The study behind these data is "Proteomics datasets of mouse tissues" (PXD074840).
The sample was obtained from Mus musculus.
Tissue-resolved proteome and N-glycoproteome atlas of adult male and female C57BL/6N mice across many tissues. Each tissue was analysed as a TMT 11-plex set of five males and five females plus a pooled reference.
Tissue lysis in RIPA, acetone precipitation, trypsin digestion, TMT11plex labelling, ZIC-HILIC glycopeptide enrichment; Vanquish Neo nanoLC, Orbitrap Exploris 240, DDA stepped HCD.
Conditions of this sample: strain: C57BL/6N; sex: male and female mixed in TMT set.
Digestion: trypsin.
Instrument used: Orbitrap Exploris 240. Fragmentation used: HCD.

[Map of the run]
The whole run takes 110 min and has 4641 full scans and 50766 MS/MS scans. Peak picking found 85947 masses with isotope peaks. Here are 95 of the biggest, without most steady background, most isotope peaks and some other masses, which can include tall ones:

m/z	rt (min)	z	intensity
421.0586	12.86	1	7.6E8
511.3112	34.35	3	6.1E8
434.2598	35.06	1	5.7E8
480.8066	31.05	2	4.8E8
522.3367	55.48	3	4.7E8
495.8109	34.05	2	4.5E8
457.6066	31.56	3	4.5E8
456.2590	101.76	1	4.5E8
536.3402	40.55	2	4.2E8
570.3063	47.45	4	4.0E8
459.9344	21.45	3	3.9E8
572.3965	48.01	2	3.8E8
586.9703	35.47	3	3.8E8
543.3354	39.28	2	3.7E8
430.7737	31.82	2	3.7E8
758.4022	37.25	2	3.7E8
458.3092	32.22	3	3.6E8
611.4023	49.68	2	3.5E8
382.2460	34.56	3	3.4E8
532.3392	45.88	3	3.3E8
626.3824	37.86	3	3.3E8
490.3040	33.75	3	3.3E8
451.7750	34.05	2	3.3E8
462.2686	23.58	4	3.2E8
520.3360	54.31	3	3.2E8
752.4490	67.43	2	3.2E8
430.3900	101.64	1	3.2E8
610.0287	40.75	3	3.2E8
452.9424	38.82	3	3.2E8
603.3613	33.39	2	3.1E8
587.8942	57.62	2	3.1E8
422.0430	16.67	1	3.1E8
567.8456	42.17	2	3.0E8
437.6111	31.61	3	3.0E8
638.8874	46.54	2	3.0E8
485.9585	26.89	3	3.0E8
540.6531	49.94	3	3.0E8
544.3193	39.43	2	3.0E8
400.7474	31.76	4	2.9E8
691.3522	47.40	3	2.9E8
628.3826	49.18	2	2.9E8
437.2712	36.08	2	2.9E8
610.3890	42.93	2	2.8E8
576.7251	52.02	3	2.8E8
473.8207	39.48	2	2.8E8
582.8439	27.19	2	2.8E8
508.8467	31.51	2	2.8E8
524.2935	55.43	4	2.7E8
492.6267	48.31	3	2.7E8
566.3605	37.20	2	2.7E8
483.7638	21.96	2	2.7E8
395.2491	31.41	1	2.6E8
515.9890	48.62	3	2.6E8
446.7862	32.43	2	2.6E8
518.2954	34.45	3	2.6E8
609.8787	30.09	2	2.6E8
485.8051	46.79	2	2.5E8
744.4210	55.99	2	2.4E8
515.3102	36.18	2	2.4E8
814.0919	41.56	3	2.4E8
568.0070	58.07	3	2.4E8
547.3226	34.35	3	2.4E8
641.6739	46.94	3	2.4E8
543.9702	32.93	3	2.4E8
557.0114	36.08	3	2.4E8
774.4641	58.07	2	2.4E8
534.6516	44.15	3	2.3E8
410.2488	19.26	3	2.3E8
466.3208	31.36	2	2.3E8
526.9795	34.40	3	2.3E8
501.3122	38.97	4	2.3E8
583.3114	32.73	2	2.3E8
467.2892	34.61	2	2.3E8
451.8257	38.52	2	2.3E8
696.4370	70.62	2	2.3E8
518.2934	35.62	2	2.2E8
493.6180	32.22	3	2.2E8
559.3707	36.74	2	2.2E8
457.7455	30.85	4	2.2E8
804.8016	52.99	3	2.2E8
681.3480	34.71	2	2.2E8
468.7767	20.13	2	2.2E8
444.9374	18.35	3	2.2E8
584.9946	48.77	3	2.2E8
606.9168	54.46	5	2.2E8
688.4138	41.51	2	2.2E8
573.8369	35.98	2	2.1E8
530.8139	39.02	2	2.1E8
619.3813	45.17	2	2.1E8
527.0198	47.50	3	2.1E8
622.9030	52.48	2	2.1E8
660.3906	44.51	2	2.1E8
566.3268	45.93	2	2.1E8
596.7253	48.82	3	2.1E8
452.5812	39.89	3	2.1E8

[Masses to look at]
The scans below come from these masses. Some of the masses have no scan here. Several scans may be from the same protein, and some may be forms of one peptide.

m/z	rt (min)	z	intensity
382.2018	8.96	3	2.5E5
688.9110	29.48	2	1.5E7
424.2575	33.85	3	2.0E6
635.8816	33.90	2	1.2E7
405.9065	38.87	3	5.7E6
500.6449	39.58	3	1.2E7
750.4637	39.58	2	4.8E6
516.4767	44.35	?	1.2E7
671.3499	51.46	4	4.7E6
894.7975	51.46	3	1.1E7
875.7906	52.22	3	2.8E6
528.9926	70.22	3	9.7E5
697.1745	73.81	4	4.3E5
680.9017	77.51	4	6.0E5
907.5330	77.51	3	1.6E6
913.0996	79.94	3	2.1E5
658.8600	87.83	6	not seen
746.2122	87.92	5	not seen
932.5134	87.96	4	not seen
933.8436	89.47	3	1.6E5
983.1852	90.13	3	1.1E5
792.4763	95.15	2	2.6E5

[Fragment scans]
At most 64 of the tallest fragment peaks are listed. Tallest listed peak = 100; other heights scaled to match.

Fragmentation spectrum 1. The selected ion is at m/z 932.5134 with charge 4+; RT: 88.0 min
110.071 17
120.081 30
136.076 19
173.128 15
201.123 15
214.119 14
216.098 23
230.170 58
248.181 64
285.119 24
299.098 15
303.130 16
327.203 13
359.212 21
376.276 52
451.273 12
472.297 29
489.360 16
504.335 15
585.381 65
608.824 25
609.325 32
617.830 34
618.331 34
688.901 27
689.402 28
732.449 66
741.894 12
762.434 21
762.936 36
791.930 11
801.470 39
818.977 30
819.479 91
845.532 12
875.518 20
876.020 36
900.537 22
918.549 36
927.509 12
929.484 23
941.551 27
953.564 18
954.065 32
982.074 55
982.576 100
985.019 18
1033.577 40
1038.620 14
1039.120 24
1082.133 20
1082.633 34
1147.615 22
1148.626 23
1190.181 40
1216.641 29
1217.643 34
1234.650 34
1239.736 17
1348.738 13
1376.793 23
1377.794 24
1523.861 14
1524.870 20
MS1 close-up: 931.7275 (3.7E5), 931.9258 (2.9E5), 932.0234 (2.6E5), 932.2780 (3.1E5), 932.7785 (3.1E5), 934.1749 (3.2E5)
Potential peptides:
1. [TMT6plex]-RFPQHTIMAGNVVTGEMVEELILSGADIIK[TMT6plex] 60%
From: GMP reductase 2 (Gmpr2, Q99L27), if the peptide is right
Marked peaks:
110.071 17 imm. H
120.081 30 imm. F
136.076 19 ?
173.128 15 ?
201.123 15 ?
214.119 14 ?
216.098 23 ?
230.170 58 tag ion
248.181 64 ?
285.119 24 ?
299.098 15 ?
303.130 16 ?
327.203 13 ?
359.212 21 ?
376.276 52 y1
451.273 12 ?
472.297 29 ?
489.360 16 y2
504.335 15 ?
585.381 65 ?
608.824 25 ?
609.325 32 ?
617.830 34 ?
618.331 34 ?
688.901 27 ?
689.402 28 ?
732.449 66 ?
741.894 12 b11^2
762.434 21 ?
762.936 36 ?
791.930 11 ?
801.470 39 ?
818.977 30 ?
819.479 91 ?
845.532 12 y6
875.518 20 ?
876.020 36 ?
900.537 22 ?
918.549 36 ?
927.509 12 ?
929.484 23 ?
941.551 27 ?
953.564 18 ?
954.065 32 ?
982.074 55 ?
982.576 100 ?
985.019 18 ?
1033.577 40 ?
1038.620 14 ?
1039.120 24 ?
1082.133 20 ?
1082.633 34 ?
1147.615 22 ?
1148.626 23 ?
1190.181 40 ?
1216.641 29 ?
1217.643 34 ?
1234.650 34 ?
1239.736 17 ?
1348.738 13 ?
1376.793 23 ?
1377.794 24 ?
1523.861 14 ?
1524.870 20 ?

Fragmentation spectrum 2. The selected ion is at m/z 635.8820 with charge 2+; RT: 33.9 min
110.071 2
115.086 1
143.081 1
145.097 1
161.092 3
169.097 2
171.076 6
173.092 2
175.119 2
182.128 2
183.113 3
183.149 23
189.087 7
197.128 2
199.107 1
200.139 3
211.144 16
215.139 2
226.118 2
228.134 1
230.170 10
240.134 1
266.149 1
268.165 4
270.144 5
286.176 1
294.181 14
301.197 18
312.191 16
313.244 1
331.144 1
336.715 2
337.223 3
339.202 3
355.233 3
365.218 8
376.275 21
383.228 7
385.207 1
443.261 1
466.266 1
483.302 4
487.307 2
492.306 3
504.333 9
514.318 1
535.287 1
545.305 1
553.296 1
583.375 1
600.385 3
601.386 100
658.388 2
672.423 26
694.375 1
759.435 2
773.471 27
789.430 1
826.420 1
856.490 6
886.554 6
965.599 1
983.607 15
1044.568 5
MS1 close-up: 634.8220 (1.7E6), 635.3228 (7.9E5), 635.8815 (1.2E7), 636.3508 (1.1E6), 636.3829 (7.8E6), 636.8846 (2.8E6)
Potential peptides:
1. TSVPLTAPQK[TMT6plex] 99%
From: Ganglioside GM2 activator (Gm2a, Q60648)
Marked peaks:
110.071 2 ?
115.086 1 ?
143.081 1 ?
145.097 1 internal TA-28
161.092 3 a2
169.097 2 internal AP
171.076 6 b2-18
173.092 2 internal TA
175.119 2 ?
182.128 2 ?
183.113 3 ?
183.149 23 internal PL-28
189.087 7 b2
197.128 2 internal VP
199.107 1 ?
200.139 3 ?
211.144 16 internal PL
215.139 2 internal LT
226.118 2 internal PQ
228.134 1 ?
230.170 10 tag ion
240.134 1 ?
266.149 1 ?
268.165 4 internal LTA-18
270.144 5 b3-18
286.176 1 internal LTA
294.181 14 internal PLT-18
301.197 18 ?
312.191 16 internal PLT
313.244 1 ?
331.144 1 ?
336.715 2 ?
337.223 3 ?
339.202 3 ?
355.233 3 ?
365.218 8 ?
376.275 21 y1
383.228 7 internal PLTA
385.207 1 b4
443.261 1 ?
466.266 1 ?
483.302 4 y7-18^2
487.307 2 y2-17
492.306 3 y7^2
504.333 9 y2
514.318 1 ?
535.287 1 ?
545.305 1 ?
553.296 1 ?
583.375 1 y3-18
600.385 3 ?
601.386 100 y3
658.388 2 ?
672.423 26 y4
694.375 1 ?
759.435 2 ?
773.471 27 y5
789.430 1 ?
826.420 1 ?
856.490 6 ?
886.554 6 y6
965.599 1 y7-18
983.607 15 y7
1044.568 5 ?

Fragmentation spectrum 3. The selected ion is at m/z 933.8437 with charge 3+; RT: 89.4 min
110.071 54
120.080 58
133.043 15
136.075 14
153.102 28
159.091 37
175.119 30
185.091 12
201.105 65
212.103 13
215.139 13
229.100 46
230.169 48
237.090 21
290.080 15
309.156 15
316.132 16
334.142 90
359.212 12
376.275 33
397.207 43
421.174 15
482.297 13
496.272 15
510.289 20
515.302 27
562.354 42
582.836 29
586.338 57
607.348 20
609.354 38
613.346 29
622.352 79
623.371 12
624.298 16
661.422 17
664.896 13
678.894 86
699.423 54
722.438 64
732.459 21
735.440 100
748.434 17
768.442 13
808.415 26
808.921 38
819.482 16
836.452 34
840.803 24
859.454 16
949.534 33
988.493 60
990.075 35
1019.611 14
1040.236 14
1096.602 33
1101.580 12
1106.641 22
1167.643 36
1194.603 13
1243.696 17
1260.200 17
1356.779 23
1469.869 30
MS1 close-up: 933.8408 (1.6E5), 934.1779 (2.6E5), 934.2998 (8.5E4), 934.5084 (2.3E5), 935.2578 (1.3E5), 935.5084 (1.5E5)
Potential peptides:
1. [TMT6plex]-EHILPSLSHLLPALDLLEASSPMS 99%
From: Haloacid dehalogenase-like hydrolase domain-containing protein 3 (Hdhd3, Q9CYW4)
Marked peaks:
110.071 54 imm. H
120.080 58 ?
133.043 15 ?
136.075 14 ?
153.102 28 ?
159.091 37 ?
175.119 30 ?
185.091 12 ?
201.105 65 ?
212.103 13 ?
215.139 13 ?
229.100 46 ?
230.169 48 tag ion
237.090 21 y2
290.080 15 ?
309.156 15 ?
316.132 16 y3-18
334.142 90 y3
359.212 12 b1
376.275 33 ?
397.207 43 internal PALD
421.174 15 y4
482.297 13 ?
496.272 15 b2
510.289 20 internal PALDL
515.302 27 ?
562.354 42 ?
582.836 29 ?
586.338 57 ?
607.348 20 ?
609.354 38 b3
613.346 29 b9-18^2
622.352 79 b9^2
623.371 12 internal PALDLL
624.298 16 ?
661.422 17 ?
664.896 13 ?
678.894 86 b10^2
699.423 54 ?
722.438 64 b4
732.459 21 ?
735.440 100 b11^2
748.434 17 ?
768.442 13 ?
808.415 26 ?
808.921 38 ?
819.482 16 ?
836.452 34 ?
840.803 24 ?
859.454 16 ?
949.534 33 ?
988.493 60 ?
990.075 35 b16^2
1019.611 14 b7
1040.236 14 ?
1096.602 33 ?
1101.580 12 ?
1106.641 22 b8
1167.643 36 ?
1194.603 13 ?
1243.696 17 b9
1260.200 17 ?
1356.779 23 b10
1469.869 30 b11

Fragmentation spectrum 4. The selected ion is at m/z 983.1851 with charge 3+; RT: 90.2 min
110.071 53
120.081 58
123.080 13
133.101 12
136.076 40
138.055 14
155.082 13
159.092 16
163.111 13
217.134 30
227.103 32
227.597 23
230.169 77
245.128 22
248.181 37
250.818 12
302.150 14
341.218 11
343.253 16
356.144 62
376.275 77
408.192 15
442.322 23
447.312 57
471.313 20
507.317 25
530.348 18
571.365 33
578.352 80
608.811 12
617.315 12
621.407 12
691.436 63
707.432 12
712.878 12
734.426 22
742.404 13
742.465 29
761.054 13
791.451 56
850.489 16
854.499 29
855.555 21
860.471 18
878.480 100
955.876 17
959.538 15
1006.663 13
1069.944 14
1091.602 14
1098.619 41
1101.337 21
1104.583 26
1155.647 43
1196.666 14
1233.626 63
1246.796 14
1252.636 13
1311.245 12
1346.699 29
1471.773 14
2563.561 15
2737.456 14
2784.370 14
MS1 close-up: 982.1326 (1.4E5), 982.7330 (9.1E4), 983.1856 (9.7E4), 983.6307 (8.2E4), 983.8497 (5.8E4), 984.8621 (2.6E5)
Potential peptides:
1. [TMT6plex]-IVEYGSPEELLSNMGPFYLMAK[TMT6plex] via the M+1 peak 99%
From: ATP-binding cassette sub-family C member 2 (Abcc2, Q8VI47)
Marked peaks:
110.071 53 ?
120.081 58 imm. F
123.080 13 ?
133.101 12 ?
136.076 40 imm. Y
138.055 14 ?
155.082 13 internal GP
159.092 16 ?
163.111 13 ?
217.134 30 internal PF-28
227.103 32 internal PE
227.597 23 ?
230.169 77 tag ion
245.128 22 internal PF
248.181 37 ?
250.818 12 ?
302.150 14 internal GPF
341.218 11 ?
343.253 16 b1
356.144 62 internal PEE
376.275 77 y1
408.192 15 internal PFY
442.322 23 b2
447.312 57 y2
471.313 20 ?
507.317 25 ?
530.348 18 ?
571.365 33 b3
578.352 80 y3
608.811 12 ?
617.315 12 ?
621.407 12 ?
691.436 63 y4
707.432 12 ?
712.878 12 ?
734.426 22 b4
742.404 13 ?
742.465 29 ?
761.054 13 ?
791.451 56 b5
850.489 16 a6
854.499 29 y5
855.555 21 ?
860.471 18 b6-18
878.480 100 b6
955.876 17 ?
959.538 15 ?
1006.663 13 ?
1069.944 14 ?
1091.602 14 ?
1098.619 41 y7
1101.337 21 ?
1104.583 26 b8
1155.647 43 y8
1196.666 14 ?
1233.626 63 b9
1246.796 14 ?
1252.636 13 ?
1311.245 12 ?
1346.699 29 b10
1471.773 14 ?
2563.561 15 ?
2737.456 14 ?
2784.370 14 ?

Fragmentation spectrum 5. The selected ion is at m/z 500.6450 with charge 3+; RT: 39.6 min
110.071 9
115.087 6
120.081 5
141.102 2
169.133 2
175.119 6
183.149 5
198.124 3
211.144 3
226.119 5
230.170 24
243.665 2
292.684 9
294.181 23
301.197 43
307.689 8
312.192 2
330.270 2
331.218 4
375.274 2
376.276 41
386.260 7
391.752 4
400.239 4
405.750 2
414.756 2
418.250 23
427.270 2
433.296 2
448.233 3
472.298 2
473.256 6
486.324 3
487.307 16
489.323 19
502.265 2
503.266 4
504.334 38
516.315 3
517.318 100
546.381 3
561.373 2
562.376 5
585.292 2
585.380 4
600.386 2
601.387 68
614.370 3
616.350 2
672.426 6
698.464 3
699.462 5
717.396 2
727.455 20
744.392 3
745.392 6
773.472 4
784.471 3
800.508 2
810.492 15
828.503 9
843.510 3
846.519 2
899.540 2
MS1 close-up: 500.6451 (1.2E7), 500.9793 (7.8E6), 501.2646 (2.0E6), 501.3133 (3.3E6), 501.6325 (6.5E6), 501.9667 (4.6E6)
Relative to scan 2, the neutral mass is about 229.16 Da heavier. Shared peaks include scan 2's y1, y2, y3, y4 and y5. Moved by the same mass: scan 2's b2 to 418.250, b4 to 614.370.
Potential peptides:
1. [TMT6plex]-TSVPLTAPQK[TMT6plex] 99%
From: Ganglioside GM2 activator (Gm2a, Q60648)
Marked peaks:
110.071 9 ?
115.087 6 ?
120.081 5 ?
141.102 2 ?
169.133 2 ?
175.119 6 ?
183.149 5 internal PL-28
198.124 3 internal PQ-28
211.144 3 internal PL
226.119 5 internal PQ
230.170 24 tag ion
243.665 2 ?
292.684 9 y3-17^2
294.181 23 internal PLT-18
301.197 43 y3^2
307.689 8 ?
312.192 2 internal PLT
330.270 2 ?
331.218 4 b1
375.274 2 ?
376.276 41 y1
386.260 7 ?
391.752 4 ?
400.239 4 b2-18
405.750 2 ?
414.756 2 ?
418.250 23 b2
427.270 2 ?
433.296 2 ?
448.233 3 ?
472.298 2 ?
473.256 6 ?
486.324 3 y2-18
487.307 16 y2-17
489.323 19 a3
502.265 2 ?
503.266 4 ?
504.334 38 y2
516.315 3 ?
517.318 100 b3
546.381 3 ?
561.373 2 ?
562.376 5 ?
585.292 2 ?
585.380 4 ?
600.386 2 ?
601.387 68 y3
614.370 3 b4
616.350 2 ?
672.426 6 y4
698.464 3 ?
699.462 5 a5
717.396 2 ?
727.455 20 b5
744.392 3 ?
745.392 6 ?
773.472 4 y5
784.471 3 ?
800.508 2 a6
810.492 15 b6-18
828.503 9 b6
843.510 3 ?
846.519 2 ?
899.540 2 b7

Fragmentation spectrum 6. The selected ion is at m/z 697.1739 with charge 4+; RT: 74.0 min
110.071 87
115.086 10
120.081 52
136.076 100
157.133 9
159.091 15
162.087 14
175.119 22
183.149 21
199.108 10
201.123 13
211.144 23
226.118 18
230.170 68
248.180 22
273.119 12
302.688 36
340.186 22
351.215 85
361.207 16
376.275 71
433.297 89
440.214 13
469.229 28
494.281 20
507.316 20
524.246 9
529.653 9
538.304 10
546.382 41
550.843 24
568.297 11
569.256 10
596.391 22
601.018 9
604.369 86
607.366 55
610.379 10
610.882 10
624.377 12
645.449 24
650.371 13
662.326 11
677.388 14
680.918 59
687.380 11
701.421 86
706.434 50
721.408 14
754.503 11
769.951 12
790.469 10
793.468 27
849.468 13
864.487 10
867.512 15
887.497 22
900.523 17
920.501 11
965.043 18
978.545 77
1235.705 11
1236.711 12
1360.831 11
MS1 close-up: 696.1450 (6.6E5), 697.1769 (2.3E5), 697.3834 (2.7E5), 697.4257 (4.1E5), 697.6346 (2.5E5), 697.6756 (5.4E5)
Potential peptides:
1. [TMT6plex]-ILVTHGIHFLPQVDEIVVLGK[TMT6plex] 99%
From: ATP-binding cassette sub-family C member 2 (Abcc2, Q8VI47)
Marked peaks:
110.071 87 imm. H
115.086 10 ?
120.081 52 imm. F
136.076 100 ?
157.133 9 ?
159.091 15 ?
162.087 14 ?
175.119 22 ?
183.149 21 ?
199.108 10 ?
201.123 13 ?
211.144 23 ?
226.118 18 ?
230.170 68 tag ion
248.180 22 ?
273.119 12 ?
302.688 36 ?
340.186 22 ?
351.215 85 ?
361.207 16 ?
376.275 71 y1
433.297 89 y2
440.214 13 internal PQVD
469.229 28 ?
494.281 20 ?
507.316 20 ?
524.246 9 ?
529.653 9 ?
538.304 10 ?
546.382 41 y3
550.843 24 b8^2
568.297 11 ?
569.256 10 internal PQVDE
596.391 22 ?
601.018 9 ?
604.369 86 ?
607.366 55 ?
610.379 10 ?
610.882 10 ?
624.377 12 b9^2
645.449 24 y4
650.371 13 ?
662.326 11 ?
677.388 14 ?
680.918 59 b10^2
687.380 11 ?
701.421 86 ?
706.434 50 ?
721.408 14 ?
754.503 11 ?
769.951 12 ?
790.469 10 ?
793.468 27 b12^2
849.468 13 ?
864.487 10 ?
867.512 15 ?
887.497 22 ?
900.523 17 b14^2
920.501 11 ?
965.043 18 b15^2
978.545 77 ?
1235.705 11 ?
1236.711 12 ?
1360.831 11 b10

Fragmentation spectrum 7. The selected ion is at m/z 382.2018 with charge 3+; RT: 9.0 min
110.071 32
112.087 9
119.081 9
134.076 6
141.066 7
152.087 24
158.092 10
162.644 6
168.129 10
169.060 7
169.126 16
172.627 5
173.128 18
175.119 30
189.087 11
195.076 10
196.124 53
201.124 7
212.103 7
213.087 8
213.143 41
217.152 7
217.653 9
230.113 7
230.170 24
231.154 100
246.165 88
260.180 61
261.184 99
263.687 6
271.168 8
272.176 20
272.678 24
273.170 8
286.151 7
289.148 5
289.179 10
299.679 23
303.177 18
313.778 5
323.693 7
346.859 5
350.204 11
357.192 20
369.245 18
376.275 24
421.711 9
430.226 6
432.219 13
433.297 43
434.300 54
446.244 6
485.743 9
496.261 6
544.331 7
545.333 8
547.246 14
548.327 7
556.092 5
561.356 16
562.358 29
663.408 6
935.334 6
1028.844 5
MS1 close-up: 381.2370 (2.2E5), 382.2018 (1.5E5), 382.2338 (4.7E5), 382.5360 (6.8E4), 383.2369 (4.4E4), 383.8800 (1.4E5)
Potential peptides:
1. [TMT6plex]-RPDDEQR 90%
From: RAB11-binding protein RELCH (Relch, Q148V7)
Marked peaks:
110.071 32 ?
112.087 9 imm. R-17
119.081 9 ?
134.076 6 ?
141.066 7 ?
152.087 24 ?
158.092 10 y1-17
162.644 6 ?
168.129 10 ?
169.060 7 ?
169.126 16 ?
172.627 5 ?
173.128 18 ?
175.119 30 y1
189.087 11 ?
195.076 10 ?
196.124 53 ?
201.124 7 ?
212.103 7 ?
213.087 8 ?
213.143 41 ?
217.152 7 ?
217.653 9 ?
230.113 7 ?
230.170 24 tag ion
231.154 100 ?
246.165 88 ?
260.180 61 ?
261.184 99 ?
263.687 6 ?
271.168 8 ?
272.176 20 ?
272.678 24 ?
273.170 8 ?
286.151 7 y2-17
289.148 5 ?
289.179 10 ?
299.679 23 b3^2
303.177 18 y2
313.778 5 ?
323.693 7 ?
346.859 5 ?
350.204 11 ?
357.192 20 b4^2
369.245 18 ?
376.275 24 ?
421.711 9 b5^2
430.226 6 ?
432.219 13 y3
433.297 43 ?
434.300 54 ?
446.244 6 ?
485.743 9 b6^2
496.261 6 ?
544.331 7 ?
545.333 8 ?
547.246 14 y4
548.327 7 ?
556.092 5 ?
561.356 16 ?
562.358 29 ?
663.408 6 ?
935.334 6 ?
1028.844 5 ?

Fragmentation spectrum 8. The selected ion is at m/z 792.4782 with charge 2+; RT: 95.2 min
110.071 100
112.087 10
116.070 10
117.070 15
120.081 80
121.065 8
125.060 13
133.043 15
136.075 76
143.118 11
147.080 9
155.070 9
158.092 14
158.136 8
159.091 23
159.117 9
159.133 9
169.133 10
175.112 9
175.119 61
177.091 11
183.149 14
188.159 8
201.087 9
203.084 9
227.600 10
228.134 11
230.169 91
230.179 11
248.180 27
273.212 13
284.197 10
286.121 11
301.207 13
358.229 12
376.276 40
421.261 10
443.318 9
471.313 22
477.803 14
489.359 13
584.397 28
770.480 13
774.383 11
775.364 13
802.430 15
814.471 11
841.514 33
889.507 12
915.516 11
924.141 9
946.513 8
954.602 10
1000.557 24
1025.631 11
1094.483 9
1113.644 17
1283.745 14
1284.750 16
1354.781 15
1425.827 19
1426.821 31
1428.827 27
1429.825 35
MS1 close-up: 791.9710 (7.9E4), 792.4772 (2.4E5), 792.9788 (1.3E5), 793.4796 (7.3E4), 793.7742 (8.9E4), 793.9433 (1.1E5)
Potential peptides:
1. [TMT6plex]-AGLLWALAAALER 99%
From: Aldehyde dehydrogenase family 16 member A1 (Aldh16a1, Q571I9)
Marked peaks:
110.071 100 ?
112.087 10 imm. R-17
116.070 10 ?
117.070 15 ?
120.081 80 ?
121.065 8 ?
125.060 13 ?
133.043 15 ?
136.075 76 ?
143.118 11 ?
147.080 9 ?
155.070 9 ?
158.092 14 y1-17
158.136 8 ?
159.091 23 imm. W
159.117 9 ?
159.133 9 ?
169.133 10 ?
175.112 9 ?
175.119 61 y1
177.091 11 ?
183.149 14 ?
188.159 8 ?
201.087 9 ?
203.084 9 ?
227.600 10 ?
228.134 11 ?
230.169 91 tag ion
230.179 11 ?
248.180 27 ?
273.212 13 a1
284.197 10 internal GLL
286.121 11 ?
301.207 13 b1
358.229 12 b2
376.276 40 ?
421.261 10 ?
443.318 9 a3
471.313 22 b3
477.803 14 ?
489.359 13 ?
584.397 28 b4
770.480 13 b5
774.383 11 ?
775.364 13 ?
802.430 15 ?
814.471 11 y8
841.514 33 b6
889.507 12 ?
915.516 11 ?
924.141 9 ?
946.513 8 ?
954.602 10 b7
1000.557 24 y9
1025.631 11 b8
1094.483 9 ?
1113.644 17 y10
1283.745 14 y12
1284.750 16 y12 iso1
1354.781 15 ?
1425.827 19 ?
1426.821 31 ?
1428.827 27 ?
1429.825 35 ?

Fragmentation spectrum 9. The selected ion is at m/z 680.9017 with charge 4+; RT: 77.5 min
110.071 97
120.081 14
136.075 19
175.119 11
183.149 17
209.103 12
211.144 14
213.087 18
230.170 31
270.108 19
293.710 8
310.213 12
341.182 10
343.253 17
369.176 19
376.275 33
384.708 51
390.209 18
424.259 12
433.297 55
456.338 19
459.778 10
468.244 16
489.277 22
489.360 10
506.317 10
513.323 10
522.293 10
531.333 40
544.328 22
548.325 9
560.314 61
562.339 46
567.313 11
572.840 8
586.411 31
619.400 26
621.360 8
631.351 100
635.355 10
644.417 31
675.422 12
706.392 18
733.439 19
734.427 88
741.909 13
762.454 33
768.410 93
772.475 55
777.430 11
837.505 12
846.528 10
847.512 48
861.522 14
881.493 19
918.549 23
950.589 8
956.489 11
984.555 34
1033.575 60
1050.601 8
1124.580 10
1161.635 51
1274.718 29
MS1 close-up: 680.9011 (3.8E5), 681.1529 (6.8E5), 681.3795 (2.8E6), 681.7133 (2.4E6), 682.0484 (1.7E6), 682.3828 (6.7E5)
Potential peptides:
1. [TMT6plex]-SLTIQPDPIVVPGDVVVSLEGK[TMT6plex] 90%
From: Ganglioside GM2 activator (Gm2a, Q60648)
Marked peaks:
110.071 97 ?
120.081 14 ?
136.075 19 ?
175.119 11 ?
183.149 17 ?
209.103 12 ?
211.144 14 ?
213.087 18 ?
230.170 31 tag ion
270.108 19 internal PGD
293.710 8 ?
310.213 12 internal PIV
341.182 10 ?
343.253 17 ?
369.176 19 internal VPGD
376.275 33 y1
384.708 51 ?
390.209 18 ?
424.259 12 ?
433.297 55 y2
456.338 19 ?
459.778 10 ?
468.244 16 internal PGDVV
489.277 22 ?
489.360 10 ?
506.317 10 ?
513.323 10 b3-18
522.293 10 internal PDPIV
531.333 40 b3
544.328 22 y3-18
548.325 9 ?
560.314 61 ?
562.339 46 y3
567.313 11 internal PGDVVV
572.840 8 ?
586.411 31 ?
619.400 26 ?
621.360 8 internal PDPIVV
631.351 100 ?
635.355 10 ?
644.417 31 b4
675.422 12 y4
706.392 18 ?
733.439 19 ?
734.427 88 ?
741.909 13 ?
762.454 33 y5
768.410 93 ?
772.475 55 b5
777.430 11 ?
837.505 12 ?
846.528 10 ?
847.512 48 ?
861.522 14 y6
881.493 19 ?
918.549 23 ?
950.589 8 ?
956.489 11 ?
984.555 34 b7
1033.575 60 ?
1050.601 8 ?
1124.580 10 ?
1161.635 51 ?
1274.718 29 ?
Likely interfering peptide: [TMT6plex]-LLYDLADQLHAAVGASR/3 at m/z 681.38, with y1 175.119, y4 390.209, b2 456.338, y5 489.277, y6 560.314, b3 619.400, y7 631.351, b4 734.427, y8 768.410, b5 847.512, y9 881.493, b6 918.549, b7 1033.575, y11 1124.580, b8 1161.635, b9 1274.718

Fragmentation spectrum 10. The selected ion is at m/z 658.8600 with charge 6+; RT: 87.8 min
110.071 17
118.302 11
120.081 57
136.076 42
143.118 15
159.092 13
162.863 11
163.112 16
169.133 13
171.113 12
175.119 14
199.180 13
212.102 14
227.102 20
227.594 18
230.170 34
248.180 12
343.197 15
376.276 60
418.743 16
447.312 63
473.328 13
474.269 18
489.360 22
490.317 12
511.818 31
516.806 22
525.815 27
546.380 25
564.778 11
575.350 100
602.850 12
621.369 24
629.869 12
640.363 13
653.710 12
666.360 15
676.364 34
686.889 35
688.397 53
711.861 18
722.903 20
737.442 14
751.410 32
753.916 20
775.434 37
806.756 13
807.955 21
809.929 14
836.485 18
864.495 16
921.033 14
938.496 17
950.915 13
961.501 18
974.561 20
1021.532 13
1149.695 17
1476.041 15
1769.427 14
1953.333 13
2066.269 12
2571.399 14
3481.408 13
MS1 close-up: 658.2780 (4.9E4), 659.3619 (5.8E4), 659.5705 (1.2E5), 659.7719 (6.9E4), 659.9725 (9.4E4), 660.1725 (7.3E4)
Potential peptides:
1. [TMT6plex]-GPRPVQSVVPEMEESGAQLLLEMLTFNPHK[TMT6plex]R 90%
From: Cyclin-dependent kinase 4 (Cdk4, P30285)
Marked peaks:
110.071 17 imm. H
118.302 11 ?
120.081 57 imm. F
136.076 42 ?
143.118 15 ?
159.092 13 ?
162.863 11 ?
163.112 16 ?
169.133 13 ?
171.113 12 ?
175.119 14 y1
199.180 13 ?
212.102 14 ?
227.102 20 ?
227.594 18 ?
230.170 34 tag ion
248.180 12 ?
343.197 15 ?
376.276 60 ?
418.743 16 ?
447.312 63 ?
473.328 13 ?
474.269 18 ?
489.360 22 ?
490.317 12 ?
511.818 31 ?
516.806 22 b8-18^2
525.815 27 b8^2
546.380 25 ?
564.778 11 ?
575.350 100 b9^2
602.850 12 ?
621.369 24 y8^2
629.869 12 ?
640.363 13 ?
653.710 12 ?
666.360 15 ?
676.364 34 ?
686.889 35 y9^2
688.397 53 b11^2
711.861 18 ?
722.903 20 ?
737.442 14 ?
751.410 32 y10^2
753.916 20 b12^2
775.434 37 ?
806.756 13 ?
807.955 21 y11^2
809.929 14 b13-17^2
836.485 18 ?
864.495 16 y12^2
921.033 14 y13^2
938.496 17 ?
950.915 13 ?
961.501 18 ?
974.561 20 ?
1021.532 13 ?
1149.695 17 b9
1476.041 15 ?
1769.427 14 ?
1953.333 13 ?
2066.269 12 ?
2571.399 14 ?
3481.408 13 ?

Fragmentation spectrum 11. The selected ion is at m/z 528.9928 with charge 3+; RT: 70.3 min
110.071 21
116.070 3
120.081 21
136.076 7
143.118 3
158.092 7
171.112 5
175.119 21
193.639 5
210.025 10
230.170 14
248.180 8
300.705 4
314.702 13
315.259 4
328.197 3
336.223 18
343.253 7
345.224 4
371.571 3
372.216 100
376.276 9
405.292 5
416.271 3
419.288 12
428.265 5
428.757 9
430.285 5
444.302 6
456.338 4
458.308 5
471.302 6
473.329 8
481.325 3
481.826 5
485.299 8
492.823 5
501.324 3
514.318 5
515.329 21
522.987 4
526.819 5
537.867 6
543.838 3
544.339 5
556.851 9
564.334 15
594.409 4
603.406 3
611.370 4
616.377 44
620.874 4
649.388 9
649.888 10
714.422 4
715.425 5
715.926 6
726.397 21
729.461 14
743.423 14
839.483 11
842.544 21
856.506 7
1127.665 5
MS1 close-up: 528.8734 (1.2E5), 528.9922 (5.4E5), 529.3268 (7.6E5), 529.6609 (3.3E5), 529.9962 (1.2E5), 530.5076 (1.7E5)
Potential peptides:
1. [TMT6plex]-RLEDILTGLGLR 99%
From: Haloacid dehalogenase-like hydrolase domain-containing protein 3 (Hdhd3, Q9CYW4)
Marked peaks:
110.071 21 ?
116.070 3 ?
120.081 21 ?
136.076 7 ?
143.118 3 internal GL-28
158.092 7 y1-17
171.112 5 internal GL
175.119 21 y1
193.639 5 b1^2
210.025 10 ?
230.170 14 tag ion
248.180 8 ?
300.705 4 ?
314.702 13 b3^2
315.259 4 ?
328.197 3 y3-17
336.223 18 ?
343.253 7 ?
345.224 4 y3
371.571 3 ?
372.216 100 b4^2
376.276 9 ?
405.292 5 ?
416.271 3 ?
419.288 12 ?
428.265 5 ?
428.757 9 b5^2
430.285 5 ?
444.302 6 ?
456.338 4 ?
458.308 5 y4
471.302 6 ?
473.329 8 ?
481.325 3 ?
481.826 5 ?
485.299 8 b6^2
492.823 5 ?
501.324 3 ?
514.318 5 ?
515.329 21 y5
522.987 4 p-18^3
526.819 5 b7-18^2
537.867 6 ?
543.838 3 ?
544.339 5 ?
556.851 9 ?
564.334 15 b8^2
594.409 4 ?
603.406 3 ?
611.370 4 b3-17
616.377 44 y6
620.874 4 b9^2
649.388 9 b10^2
649.888 10 b10^2 iso1
714.422 4 ?
715.425 5 a4
715.926 6 ?
726.397 21 b4-17
729.461 14 y7
743.423 14 b4
839.483 11 b5-17
842.544 21 y8
856.506 7 b5
1127.665 5 b8

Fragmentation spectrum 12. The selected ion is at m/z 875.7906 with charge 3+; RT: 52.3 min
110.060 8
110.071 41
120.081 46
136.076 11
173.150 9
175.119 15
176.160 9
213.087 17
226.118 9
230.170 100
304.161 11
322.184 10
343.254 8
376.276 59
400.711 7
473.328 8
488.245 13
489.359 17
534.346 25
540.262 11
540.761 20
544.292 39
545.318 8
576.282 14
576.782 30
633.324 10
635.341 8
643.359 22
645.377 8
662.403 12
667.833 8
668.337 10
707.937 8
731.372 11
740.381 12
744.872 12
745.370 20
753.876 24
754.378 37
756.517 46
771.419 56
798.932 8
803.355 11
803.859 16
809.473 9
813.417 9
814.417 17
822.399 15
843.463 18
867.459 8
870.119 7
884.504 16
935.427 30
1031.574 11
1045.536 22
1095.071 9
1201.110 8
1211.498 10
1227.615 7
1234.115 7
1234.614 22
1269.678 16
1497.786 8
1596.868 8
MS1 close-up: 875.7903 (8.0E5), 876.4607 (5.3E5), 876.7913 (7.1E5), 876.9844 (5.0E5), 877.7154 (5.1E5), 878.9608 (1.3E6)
Potential peptides:
1. [TMT6plex]-GFSWDNC[Carbamidomethyl]DEGK[TMT6plex]DPAVIK[TMT6plex] 80%
From: Ganglioside GM2 activator (Gm2a, Q60648), if the peptide is right
Marked peaks:
110.060 8 ?
110.071 41 ?
120.081 46 imm. F
136.076 11 ?
173.150 9 ?
175.119 15 ?
176.160 9 ?
213.087 17 ?
226.118 9 ?
230.170 100 tag ion
304.161 11 ?
322.184 10 ?
343.254 8 ?
376.276 59 y1
400.711 7 ?
473.328 8 ?
488.245 13 ?
489.359 17 y2
534.346 25 ?
540.262 11 ?
540.761 20 ?
544.292 39 ?
545.318 8 ?
576.282 14 ?
576.782 30 ?
633.324 10 ?
635.341 8 ?
643.359 22 ?
645.377 8 ?
662.403 12 ?
667.833 8 ?
668.337 10 ?
707.937 8 y9^2
731.372 11 y15^3
740.381 12 ?
744.872 12 ?
745.370 20 ?
753.876 24 ?
754.378 37 ?
756.517 46 y5
771.419 56 ?
798.932 8 ?
803.355 11 ?
803.859 16 ?
809.473 9 ?
813.417 9 ?
814.417 17 ?
822.399 15 b5
843.463 18 ?
867.459 8 ?
870.119 7 p-17^3
884.504 16 ?
935.427 30 b12^2
1031.574 11 ?
1045.536 22 ?
1095.071 9 ?
1201.110 8 ?
1211.498 10 b8
1227.615 7 ?
1234.115 7 ?
1234.614 22 ?
1269.678 16 ?
1497.786 8 ?
1596.868 8 ?

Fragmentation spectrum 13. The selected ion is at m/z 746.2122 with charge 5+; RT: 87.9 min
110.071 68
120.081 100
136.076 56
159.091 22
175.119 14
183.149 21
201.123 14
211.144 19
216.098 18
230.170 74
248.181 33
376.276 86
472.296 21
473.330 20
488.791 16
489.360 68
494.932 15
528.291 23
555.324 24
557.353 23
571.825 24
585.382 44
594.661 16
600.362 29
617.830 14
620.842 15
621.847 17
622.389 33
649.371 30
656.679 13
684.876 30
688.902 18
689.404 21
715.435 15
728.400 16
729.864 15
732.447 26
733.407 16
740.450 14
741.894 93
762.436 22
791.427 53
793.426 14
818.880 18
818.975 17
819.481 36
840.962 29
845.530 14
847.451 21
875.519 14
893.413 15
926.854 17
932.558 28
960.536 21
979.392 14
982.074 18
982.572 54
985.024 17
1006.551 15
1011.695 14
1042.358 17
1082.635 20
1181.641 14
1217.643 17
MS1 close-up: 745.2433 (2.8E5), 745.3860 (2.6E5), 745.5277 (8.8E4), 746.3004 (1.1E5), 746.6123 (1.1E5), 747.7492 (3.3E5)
Potential peptides:
1. [TMT6plex]-RFPQHTIMAGNVVTGEMVEELILSGADIIK[TMT6plex] 90%
From: GMP reductase 2 (Gmpr2, Q99L27)
Marked peaks:
110.071 68 imm. H
120.081 100 imm. F
136.076 56 ?
159.091 22 ?
175.119 14 ?
183.149 21 ?
201.123 14 ?
211.144 19 ?
216.098 18 internal SGA
230.170 74 tag ion
248.181 33 ?
376.276 86 y1
472.296 21 ?
473.330 20 ?
488.791 16 ?
489.360 68 y2
494.932 15 b11^3
528.291 23 ?
555.324 24 b7^2
557.353 23 ?
571.825 24 ?
585.382 44 ?
594.661 16 b14^3
600.362 29 ?
617.830 14 ?
620.842 15 b8^2
621.847 17 ?
622.389 33 ?
649.371 30 ?
656.679 13 b16^3
684.876 30 b10^2
688.902 18 ?
689.404 21 ?
715.435 15 ?
728.400 16 ?
729.864 15 ?
732.447 26 ?
733.407 16 ?
740.450 14 ?
741.894 93 b11^2
762.436 22 ?
791.427 53 b12^2
793.426 14 ?
818.880 18 ?
818.975 17 ?
819.481 36 ?
840.962 29 b13^2
845.530 14 y6
847.451 21 ?
875.519 14 ?
893.413 15 ?
926.854 17 ?
932.558 28 y7
960.536 21 ?
979.392 14 ?
982.074 18 ?
982.572 54 ?
985.024 17 ?
1006.551 15 ?
1011.695 14 ?
1042.358 17 ?
1082.635 20 ?
1181.641 14 ?
1217.643 17 ?

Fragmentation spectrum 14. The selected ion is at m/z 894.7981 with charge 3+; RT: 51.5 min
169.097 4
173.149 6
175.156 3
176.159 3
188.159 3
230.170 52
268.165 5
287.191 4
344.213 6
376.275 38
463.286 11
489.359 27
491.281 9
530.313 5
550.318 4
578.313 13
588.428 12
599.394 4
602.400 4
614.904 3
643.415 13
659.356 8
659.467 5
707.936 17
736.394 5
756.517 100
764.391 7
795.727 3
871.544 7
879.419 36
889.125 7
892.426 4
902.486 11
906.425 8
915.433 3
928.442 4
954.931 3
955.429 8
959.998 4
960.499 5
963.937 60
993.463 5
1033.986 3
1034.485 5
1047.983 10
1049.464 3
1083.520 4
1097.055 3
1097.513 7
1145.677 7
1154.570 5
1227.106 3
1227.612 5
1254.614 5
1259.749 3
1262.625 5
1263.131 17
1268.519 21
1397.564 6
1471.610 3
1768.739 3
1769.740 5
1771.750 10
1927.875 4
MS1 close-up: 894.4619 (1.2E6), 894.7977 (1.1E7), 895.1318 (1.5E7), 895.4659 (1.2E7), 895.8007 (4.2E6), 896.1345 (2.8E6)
Potential peptides:
1. [TMT6plex]-GGFSWDNC[Carbamidomethyl]DEGK[TMT6plex]DPAVIK[TMT6plex] 99%
From: Ganglioside GM2 activator (Gm2a, Q60648)
Marked peaks:
169.097 4 internal PA
173.149 6 ?
175.156 3 ?
176.159 3 ?
188.159 3 ?
230.170 52 tag ion
268.165 5 internal PAV
287.191 4 b1
344.213 6 b2
376.275 38 y1
463.286 11 a3
489.359 27 y2
491.281 9 b3
530.313 5 internal GK[TMT6plex]D
550.318 4 a4
578.313 13 b4
588.428 12 y3
599.394 4 ?
602.400 4 ?
614.904 3 y7^2
643.415 13 y8^2
659.356 8 internal DEGK[TMT6plex]
659.467 5 y4
707.936 17 y9^2
736.394 5 a5
756.517 100 y5
764.391 7 b5
795.727 3 ?
871.544 7 y6
879.419 36 b6
889.125 7 p-17^3
892.426 4 ?
902.486 11 y12^2
906.425 8 b12^2
915.433 3 ?
928.442 4 ?
954.931 3 b13-18^2
955.429 8 b13-17^2
959.998 4 y13^2
960.499 5 y13^2 iso1
963.937 60 b13^2
993.463 5 b7
1033.986 3 ?
1034.485 5 ?
1047.983 10 b15^2
1049.464 3 ?
1083.520 4 ?
1097.055 3 ?
1097.513 7 b16^2
1145.677 7 ?
1154.570 5 ?
1227.106 3 ?
1227.612 5 ?
1254.614 5 ?
1259.749 3 ?
1262.625 5 ?
1263.131 17 ?
1268.519 21 b9
1397.564 6 b10
1471.610 3 ?
1768.739 3 ?
1769.740 5 ?
1771.750 10 ?
1927.875 4 ?

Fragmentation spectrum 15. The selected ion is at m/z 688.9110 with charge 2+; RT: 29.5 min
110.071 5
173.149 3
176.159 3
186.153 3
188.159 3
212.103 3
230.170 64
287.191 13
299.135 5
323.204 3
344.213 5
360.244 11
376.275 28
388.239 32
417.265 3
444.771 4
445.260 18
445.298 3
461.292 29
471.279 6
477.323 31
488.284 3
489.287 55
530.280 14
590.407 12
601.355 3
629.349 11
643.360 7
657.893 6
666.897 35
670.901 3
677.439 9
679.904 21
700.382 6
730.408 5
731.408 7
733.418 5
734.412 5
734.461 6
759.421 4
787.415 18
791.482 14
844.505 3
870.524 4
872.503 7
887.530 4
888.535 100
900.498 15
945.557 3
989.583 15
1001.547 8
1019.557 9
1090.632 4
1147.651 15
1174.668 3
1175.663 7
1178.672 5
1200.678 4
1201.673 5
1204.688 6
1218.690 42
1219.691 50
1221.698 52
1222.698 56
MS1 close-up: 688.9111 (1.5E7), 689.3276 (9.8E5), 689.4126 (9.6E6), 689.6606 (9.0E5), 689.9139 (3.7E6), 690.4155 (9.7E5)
Potential peptides:
1. [TMT6plex]-AGDLNSITK[TMT6plex] 90%
2. [TMT6plex]-GADLNSITK[TMT6plex] 10%
From: A-kinase anchor protein 6 (Akap6, Q2VEB4)
Marked peaks for the first candidate:
110.071 5 ?
173.149 3 ?
176.159 3 ?
186.153 3 ?
188.159 3 ?
212.103 3 ?
230.170 64 tag ion
287.191 13 ?
299.135 5 ?
323.204 3 ?
344.213 5 ?
360.244 11 ?
376.275 28 y1
388.239 32 ?
417.265 3 ?
444.771 4 ?
445.260 18 a3
445.298 3 ?
461.292 29 ?
471.279 6 ?
477.323 31 y2
488.284 3 ?
489.287 55 ?
530.280 14 ?
590.407 12 y3
601.355 3 ?
629.349 11 ?
643.360 7 ?
657.893 6 ?
666.897 35 ?
670.901 3 ?
677.439 9 y4
679.904 21 p-18^2
700.382 6 b5
730.408 5 ?
731.408 7 ?
733.418 5 ?
734.412 5 ?
734.461 6 ?
759.421 4 a6
787.415 18 b6
791.482 14 y5
844.505 3 ?
870.524 4 ?
872.503 7 a7
887.530 4 ?
888.535 100 ?
900.498 15 b7
945.557 3 ?
989.583 15 ?
1001.547 8 b8
1019.557 9 ?
1090.632 4 ?
1147.651 15 ?
1174.668 3 ?
1175.663 7 ?
1178.672 5 ?
1200.678 4 ?
1201.673 5 ?
1204.688 6 ?
1218.690 42 ?
1219.691 50 ?
1221.698 52 ?
1222.698 56 ?

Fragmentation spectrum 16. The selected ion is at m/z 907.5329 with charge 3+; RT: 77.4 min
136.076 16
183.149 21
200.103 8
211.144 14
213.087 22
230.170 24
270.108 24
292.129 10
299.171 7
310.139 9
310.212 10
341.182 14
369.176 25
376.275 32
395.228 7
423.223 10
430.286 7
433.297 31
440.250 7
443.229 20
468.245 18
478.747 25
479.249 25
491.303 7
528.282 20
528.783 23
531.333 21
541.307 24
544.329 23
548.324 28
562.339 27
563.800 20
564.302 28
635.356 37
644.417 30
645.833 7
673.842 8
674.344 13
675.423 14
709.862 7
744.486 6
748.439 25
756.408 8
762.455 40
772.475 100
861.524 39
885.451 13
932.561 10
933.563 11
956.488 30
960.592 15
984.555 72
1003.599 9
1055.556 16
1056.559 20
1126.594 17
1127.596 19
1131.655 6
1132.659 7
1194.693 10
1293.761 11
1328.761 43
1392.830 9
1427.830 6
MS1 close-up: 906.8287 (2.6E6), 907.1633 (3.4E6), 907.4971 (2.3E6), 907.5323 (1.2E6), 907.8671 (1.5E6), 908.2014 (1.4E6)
Same neutral mass as scan 9, at another charge and at about the same time. Shared peaks include that scan's b5, b7, y1, y2, y3, y4, y5 and y6.
Potential peptides:
1. [TMT6plex]-SLTIQPDPIVVPGDVVVSLEGK[TMT6plex] 99%
From: Ganglioside GM2 activator (Gm2a, Q60648)
Marked peaks:
136.076 16 ?
183.149 21 internal PI-28
200.103 8 ?
211.144 14 internal PI
213.087 22 internal PD
230.170 24 tag ion
270.108 24 internal PGD
292.129 10 ?
299.171 7 ?
310.139 9 internal PDP
310.212 10 internal PIV
341.182 14 ?
369.176 25 internal VPGD
376.275 32 y1
395.228 7 ?
423.223 10 internal PDPI
430.286 7 b2
433.297 31 y2
440.250 7 internal TIQP
443.229 20 ?
468.245 18 internal PGDVV
478.747 25 ?
479.249 25 ?
491.303 7 ?
528.282 20 ?
528.783 23 ?
531.333 21 b3
541.307 24 ?
544.329 23 y3-18
548.324 28 ?
562.339 27 y3
563.800 20 ?
564.302 28 ?
635.356 37 ?
644.417 30 b4
645.833 7 ?
673.842 8 ?
674.344 13 ?
675.423 14 y4
709.862 7 ?
744.486 6 ?
748.439 25 ?
756.408 8 ?
762.455 40 y5
772.475 100 b5
861.524 39 y6
885.451 13 ?
932.561 10 ?
933.563 11 ?
956.488 30 ?
960.592 15 y7
984.555 72 b7
1003.599 9 ?
1055.556 16 ?
1056.559 20 ?
1126.594 17 ?
1127.596 19 ?
1131.655 6 ?
1132.659 7 ?
1194.693 10 b9
1293.761 11 b10
1328.761 43 y11
1392.830 9 b11
1427.830 6 y12
Likely interfering peptide: [TMT6plex]-SINPDEAVAYGAAVQAAILSGDK[TMT6plex]/3 at m/z 906.83, with y2 491.303, y3 548.324, y4 635.356, y5 748.439, b5 756.408, b6 885.451, y7 932.561, b7 956.488, y8 1003.599, b8 1055.556, b9 1126.594, y9 1131.655

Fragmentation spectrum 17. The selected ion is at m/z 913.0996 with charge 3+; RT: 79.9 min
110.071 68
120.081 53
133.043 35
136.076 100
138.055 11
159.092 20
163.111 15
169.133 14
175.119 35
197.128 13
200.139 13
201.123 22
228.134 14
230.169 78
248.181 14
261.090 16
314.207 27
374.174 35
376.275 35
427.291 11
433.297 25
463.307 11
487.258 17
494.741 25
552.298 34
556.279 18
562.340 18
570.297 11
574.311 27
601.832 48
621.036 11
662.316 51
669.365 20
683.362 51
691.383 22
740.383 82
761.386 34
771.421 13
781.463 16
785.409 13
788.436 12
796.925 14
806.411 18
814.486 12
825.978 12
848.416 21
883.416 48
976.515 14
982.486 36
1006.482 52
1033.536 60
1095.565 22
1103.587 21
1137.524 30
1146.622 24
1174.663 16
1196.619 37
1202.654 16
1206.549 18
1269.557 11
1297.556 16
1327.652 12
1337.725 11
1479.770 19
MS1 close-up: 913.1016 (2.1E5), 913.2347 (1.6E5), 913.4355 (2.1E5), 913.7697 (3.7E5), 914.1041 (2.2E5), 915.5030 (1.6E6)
Potential peptides:
1. [TMT6plex]-MWDVSTGMC[Carbamidomethyl]LMTLVGHDNWVR 99%
From: Platelet-activating factor acetylhydrolase IB subunit beta (Pafah1b1, P63005)
Marked peaks:
110.071 68 imm. H
120.081 53 ?
133.043 35 imm. C(cam)
136.076 100 ?
138.055 11 ?
159.092 20 imm. W
163.111 15 ?
169.133 14 ?
175.119 35 y1
197.128 13 ?
200.139 13 ?
201.123 22 ?
228.134 14 ?
230.169 78 tag ion
248.181 14 ?
261.090 16 ?
314.207 27 internal TLV
374.174 35 ?
376.275 35 ?
427.291 11 ?
433.297 25 ?
463.307 11 ?
487.258 17 ?
494.741 25 ?
552.298 34 ?
556.279 18 ?
562.340 18 ?
570.297 11 ?
574.311 27 y4
601.832 48 ?
621.036 11 ?
662.316 51 b3
669.365 20 ?
683.362 51 ?
691.383 22 ?
740.383 82 ?
761.386 34 b4
771.421 13 ?
781.463 16 ?
785.409 13 ?
788.436 12 ?
796.925 14 ?
806.411 18 ?
814.486 12 ?
825.978 12 ?
848.416 21 b5
883.416 48 y7
976.515 14 ?
982.486 36 y8
1006.482 52 b7
1033.536 60 ?
1095.565 22 y9
1103.587 21 ?
1137.524 30 b8
1146.622 24 ?
1174.663 16 ?
1196.619 37 y10
1202.654 16 ?
1206.549 18 ?
1269.557 11 a9
1297.556 16 b9
1327.652 12 y11
1337.725 11 ?
1479.770 19 ?

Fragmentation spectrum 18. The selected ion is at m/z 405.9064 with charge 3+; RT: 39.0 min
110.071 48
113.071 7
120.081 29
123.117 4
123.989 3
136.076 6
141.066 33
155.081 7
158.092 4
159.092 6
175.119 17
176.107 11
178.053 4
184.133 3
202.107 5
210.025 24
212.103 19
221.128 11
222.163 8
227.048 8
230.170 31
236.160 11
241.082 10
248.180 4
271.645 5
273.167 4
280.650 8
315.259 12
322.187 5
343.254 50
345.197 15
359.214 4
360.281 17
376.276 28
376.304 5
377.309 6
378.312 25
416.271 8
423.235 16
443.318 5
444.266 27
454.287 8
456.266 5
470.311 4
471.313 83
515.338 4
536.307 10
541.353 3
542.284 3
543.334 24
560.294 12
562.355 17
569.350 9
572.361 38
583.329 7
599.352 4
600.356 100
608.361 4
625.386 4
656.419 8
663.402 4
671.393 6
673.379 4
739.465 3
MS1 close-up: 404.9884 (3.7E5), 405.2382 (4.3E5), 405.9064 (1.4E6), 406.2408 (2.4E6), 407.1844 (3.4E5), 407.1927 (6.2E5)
Potential peptides:
1. [TMT6plex]-DVVLHTFR 99%
From: Haloacid dehalogenase-like hydrolase domain-containing protein 3 (Hdhd3, Q9CYW4)
Marked peaks:
110.071 48 imm. H
113.071 7 ?
120.081 29 imm. F
123.117 4 ?
123.989 3 ?
136.076 6 ?
141.066 33 ?
155.081 7 ?
158.092 4 y1-17
159.092 6 ?
175.119 17 y1
176.107 11 ?
178.053 4 ?
184.133 3 ?
202.107 5 ?
210.025 24 ?
212.103 19 ?
221.128 11 ?
222.163 8 ?
227.048 8 ?
230.170 31 tag ion
236.160 11 ?
241.082 10 ?
248.180 4 ?
271.645 5 y4-18^2
273.167 4 ?
280.650 8 y4^2
315.259 12 ?
322.187 5 y2
343.254 50 ?
345.197 15 b1
359.214 4 ?
360.281 17 ?
376.276 28 ?
376.304 5 ?
377.309 6 ?
378.312 25 ?
416.271 8 a2
423.235 16 y3
443.318 5 ?
444.266 27 b2
454.287 8 ?
456.266 5 ?
470.311 4 ?
471.313 83 ?
515.338 4 a3
536.307 10 ?
541.353 3 ?
542.284 3 y4-18
543.334 24 b3
560.294 12 y4
562.355 17 ?
569.350 9 ?
572.361 38 ?
583.329 7 ?
599.352 4 ?
600.356 100 ?
608.361 4 ?
625.386 4 ?
656.419 8 b4
663.402 4 ?
671.393 6 ?
673.379 4 y5
739.465 3 ?

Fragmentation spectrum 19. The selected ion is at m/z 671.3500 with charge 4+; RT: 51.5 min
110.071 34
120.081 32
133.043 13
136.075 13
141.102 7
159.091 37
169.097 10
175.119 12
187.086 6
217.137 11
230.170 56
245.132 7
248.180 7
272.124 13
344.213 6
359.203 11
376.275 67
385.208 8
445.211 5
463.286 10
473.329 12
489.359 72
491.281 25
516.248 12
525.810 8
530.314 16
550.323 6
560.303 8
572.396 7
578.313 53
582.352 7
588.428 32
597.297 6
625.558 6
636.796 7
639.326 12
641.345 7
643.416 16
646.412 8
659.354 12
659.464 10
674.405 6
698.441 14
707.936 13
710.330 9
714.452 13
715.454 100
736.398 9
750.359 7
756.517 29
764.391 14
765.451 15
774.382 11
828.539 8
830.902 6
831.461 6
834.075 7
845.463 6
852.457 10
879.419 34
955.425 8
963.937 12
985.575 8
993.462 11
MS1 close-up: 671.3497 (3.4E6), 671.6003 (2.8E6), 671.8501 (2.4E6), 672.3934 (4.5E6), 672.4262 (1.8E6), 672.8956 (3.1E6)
The same neutral mass as scan 14, in a different charge state and at about the same time. Shared peaks include scan 14's b13^2, y1, y2, y3, y4, y5, y8^2 and y9^2.
Potential peptides:
1. [TMT6plex]-GGFSWDNC[Carbamidomethyl]DEGK[TMT6plex]DPAVIK[TMT6plex] 99%
From: Ganglioside GM2 activator (Gm2a, Q60648)
Marked peaks:
110.071 34 ?
120.081 32 imm. F
133.043 13 imm. C(cam)
136.075 13 ?
141.102 7 internal PA-28
159.091 37 imm. W
169.097 10 internal PA
175.119 12 ?
187.086 6 ?
217.137 11 ?
230.170 56 tag ion
245.132 7 ?
248.180 7 ?
272.124 13 ?
344.213 6 b2
359.203 11 ?
376.275 67 y1
385.208 8 ?
445.211 5 ?
463.286 10 a3
473.329 12 ?
489.359 72 y2
491.281 25 b3
516.248 12 ?
525.810 8 ?
530.314 16 internal GK[TMT6plex]D
550.323 6 ?
560.303 8 b4-18
572.396 7 ?
578.313 53 b4
582.352 7 ?
588.428 32 y3
597.297 6 ?
625.558 6 ?
636.796 7 ?
639.326 12 ?
641.345 7 ?
643.416 16 y8^2
646.412 8 ?
659.354 12 internal DEGK[TMT6plex]
659.464 10 y4
674.405 6 ?
698.441 14 ?
707.936 13 y9^2
710.330 9 ?
714.452 13 ?
715.454 100 ?
736.398 9 a5
750.359 7 ?
756.517 29 y5
764.391 14 b5
765.451 15 y10^2
774.382 11 ?
828.539 8 ?
830.902 6 ?
831.461 6 ?
834.075 7 ?
845.463 6 y11^2
852.457 10 ?
879.419 34 b6
955.425 8 b13-17^2
963.937 12 b13^2
985.575 8 ?
993.462 11 b7

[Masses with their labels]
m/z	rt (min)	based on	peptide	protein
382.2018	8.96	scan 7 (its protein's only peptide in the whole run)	[TMT6plex]-RPDDEQR	Relch (rests on one peptide)
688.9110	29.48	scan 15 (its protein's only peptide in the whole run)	[TMT6plex]-AGDLNSITK[TMT6plex]	Akap6 (rests on one peptide)
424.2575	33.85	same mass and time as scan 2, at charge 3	TSVPLTAPQK[TMT6plex]	Gm2a
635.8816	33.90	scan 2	TSVPLTAPQK[TMT6plex]	Gm2a
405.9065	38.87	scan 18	[TMT6plex]-DVVLHTFR	Hdhd3
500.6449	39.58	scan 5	[TMT6plex]-TSVPLTAPQK[TMT6plex]	Gm2a
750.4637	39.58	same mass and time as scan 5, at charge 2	[TMT6plex]-TSVPLTAPQK[TMT6plex]	Gm2a
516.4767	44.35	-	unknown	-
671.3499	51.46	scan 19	[TMT6plex]-GGFSWDNC[Carbamidomethyl]DEGK[TMT6plex]DPAVIK[TMT6plex]	Gm2a
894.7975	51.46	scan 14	[TMT6plex]-GGFSWDNC[Carbamidomethyl]DEGK[TMT6plex]DPAVIK[TMT6plex]	Gm2a
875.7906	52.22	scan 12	[TMT6plex]-GFSWDNC[Carbamidomethyl]DEGK[TMT6plex]DPAVIK[TMT6plex] (uncertain)	Gm2a, if the peptide is right
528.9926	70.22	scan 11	[TMT6plex]-RLEDILTGLGLR	Hdhd3
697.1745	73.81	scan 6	[TMT6plex]-ILVTHGIHFLPQVDEIVVLGK[TMT6plex]	Abcc2
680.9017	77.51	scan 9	[TMT6plex]-SLTIQPDPIVVPGDVVVSLEGK[TMT6plex]	Gm2a
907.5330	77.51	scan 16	[TMT6plex]-SLTIQPDPIVVPGDVVVSLEGK[TMT6plex]	Gm2a
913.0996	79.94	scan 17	[TMT6plex]-MWDVSTGMC[Carbamidomethyl]LMTLVGHDNWVR	Pafah1b1
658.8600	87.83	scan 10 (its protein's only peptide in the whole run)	[TMT6plex]-GPRPVQSVVPEMEESGAQLLLEMLTFNPHK[TMT6plex]R	Cdk4 (rests on one peptide)
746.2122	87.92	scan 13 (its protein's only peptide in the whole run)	[TMT6plex]-RFPQHTIMAGNVVTGEMVEELILSGADIIK[TMT6plex]	Gmpr2 (rests on one peptide)
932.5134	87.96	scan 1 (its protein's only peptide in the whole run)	[TMT6plex]-RFPQHTIMAGNVVTGEMVEELILSGADIIK[TMT6plex] (uncertain)	Gmpr2, if the peptide is right (rests on one peptide)
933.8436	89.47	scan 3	[TMT6plex]-EHILPSLSHLLPALDLLEASSPMS	Hdhd3
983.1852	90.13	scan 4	[TMT6plex]-IVEYGSPEELLSNMGPFYLMAK[TMT6plex] via the M+1 peak	Abcc2
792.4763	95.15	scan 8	[TMT6plex]-AGLLWALAAALER	Aldh16a1

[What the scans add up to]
- Scans 2, 5, 9, 14, 16 and 19: 3 peptides of Ganglioside GM2 activator (Gm2a, Q60648). These scans cover residues 32-81 of its 193 residues. Scan 12 may belong here too.
- Scans 3, 11 and 18: 3 peptides of Haloacid dehalogenase-like hydrolase domain-containing protein 3 (Hdhd3, Q9CYW4). These scans cover residues 77-84, 140-151 and 228-251 of its 251 residues.
- Scans 4 and 6: 2 peptides of ATP-binding cassette sub-family C member 2 (Abcc2, Q8VI47). These scans cover residues 814-834 and 1510-1531 of its 1543 residues.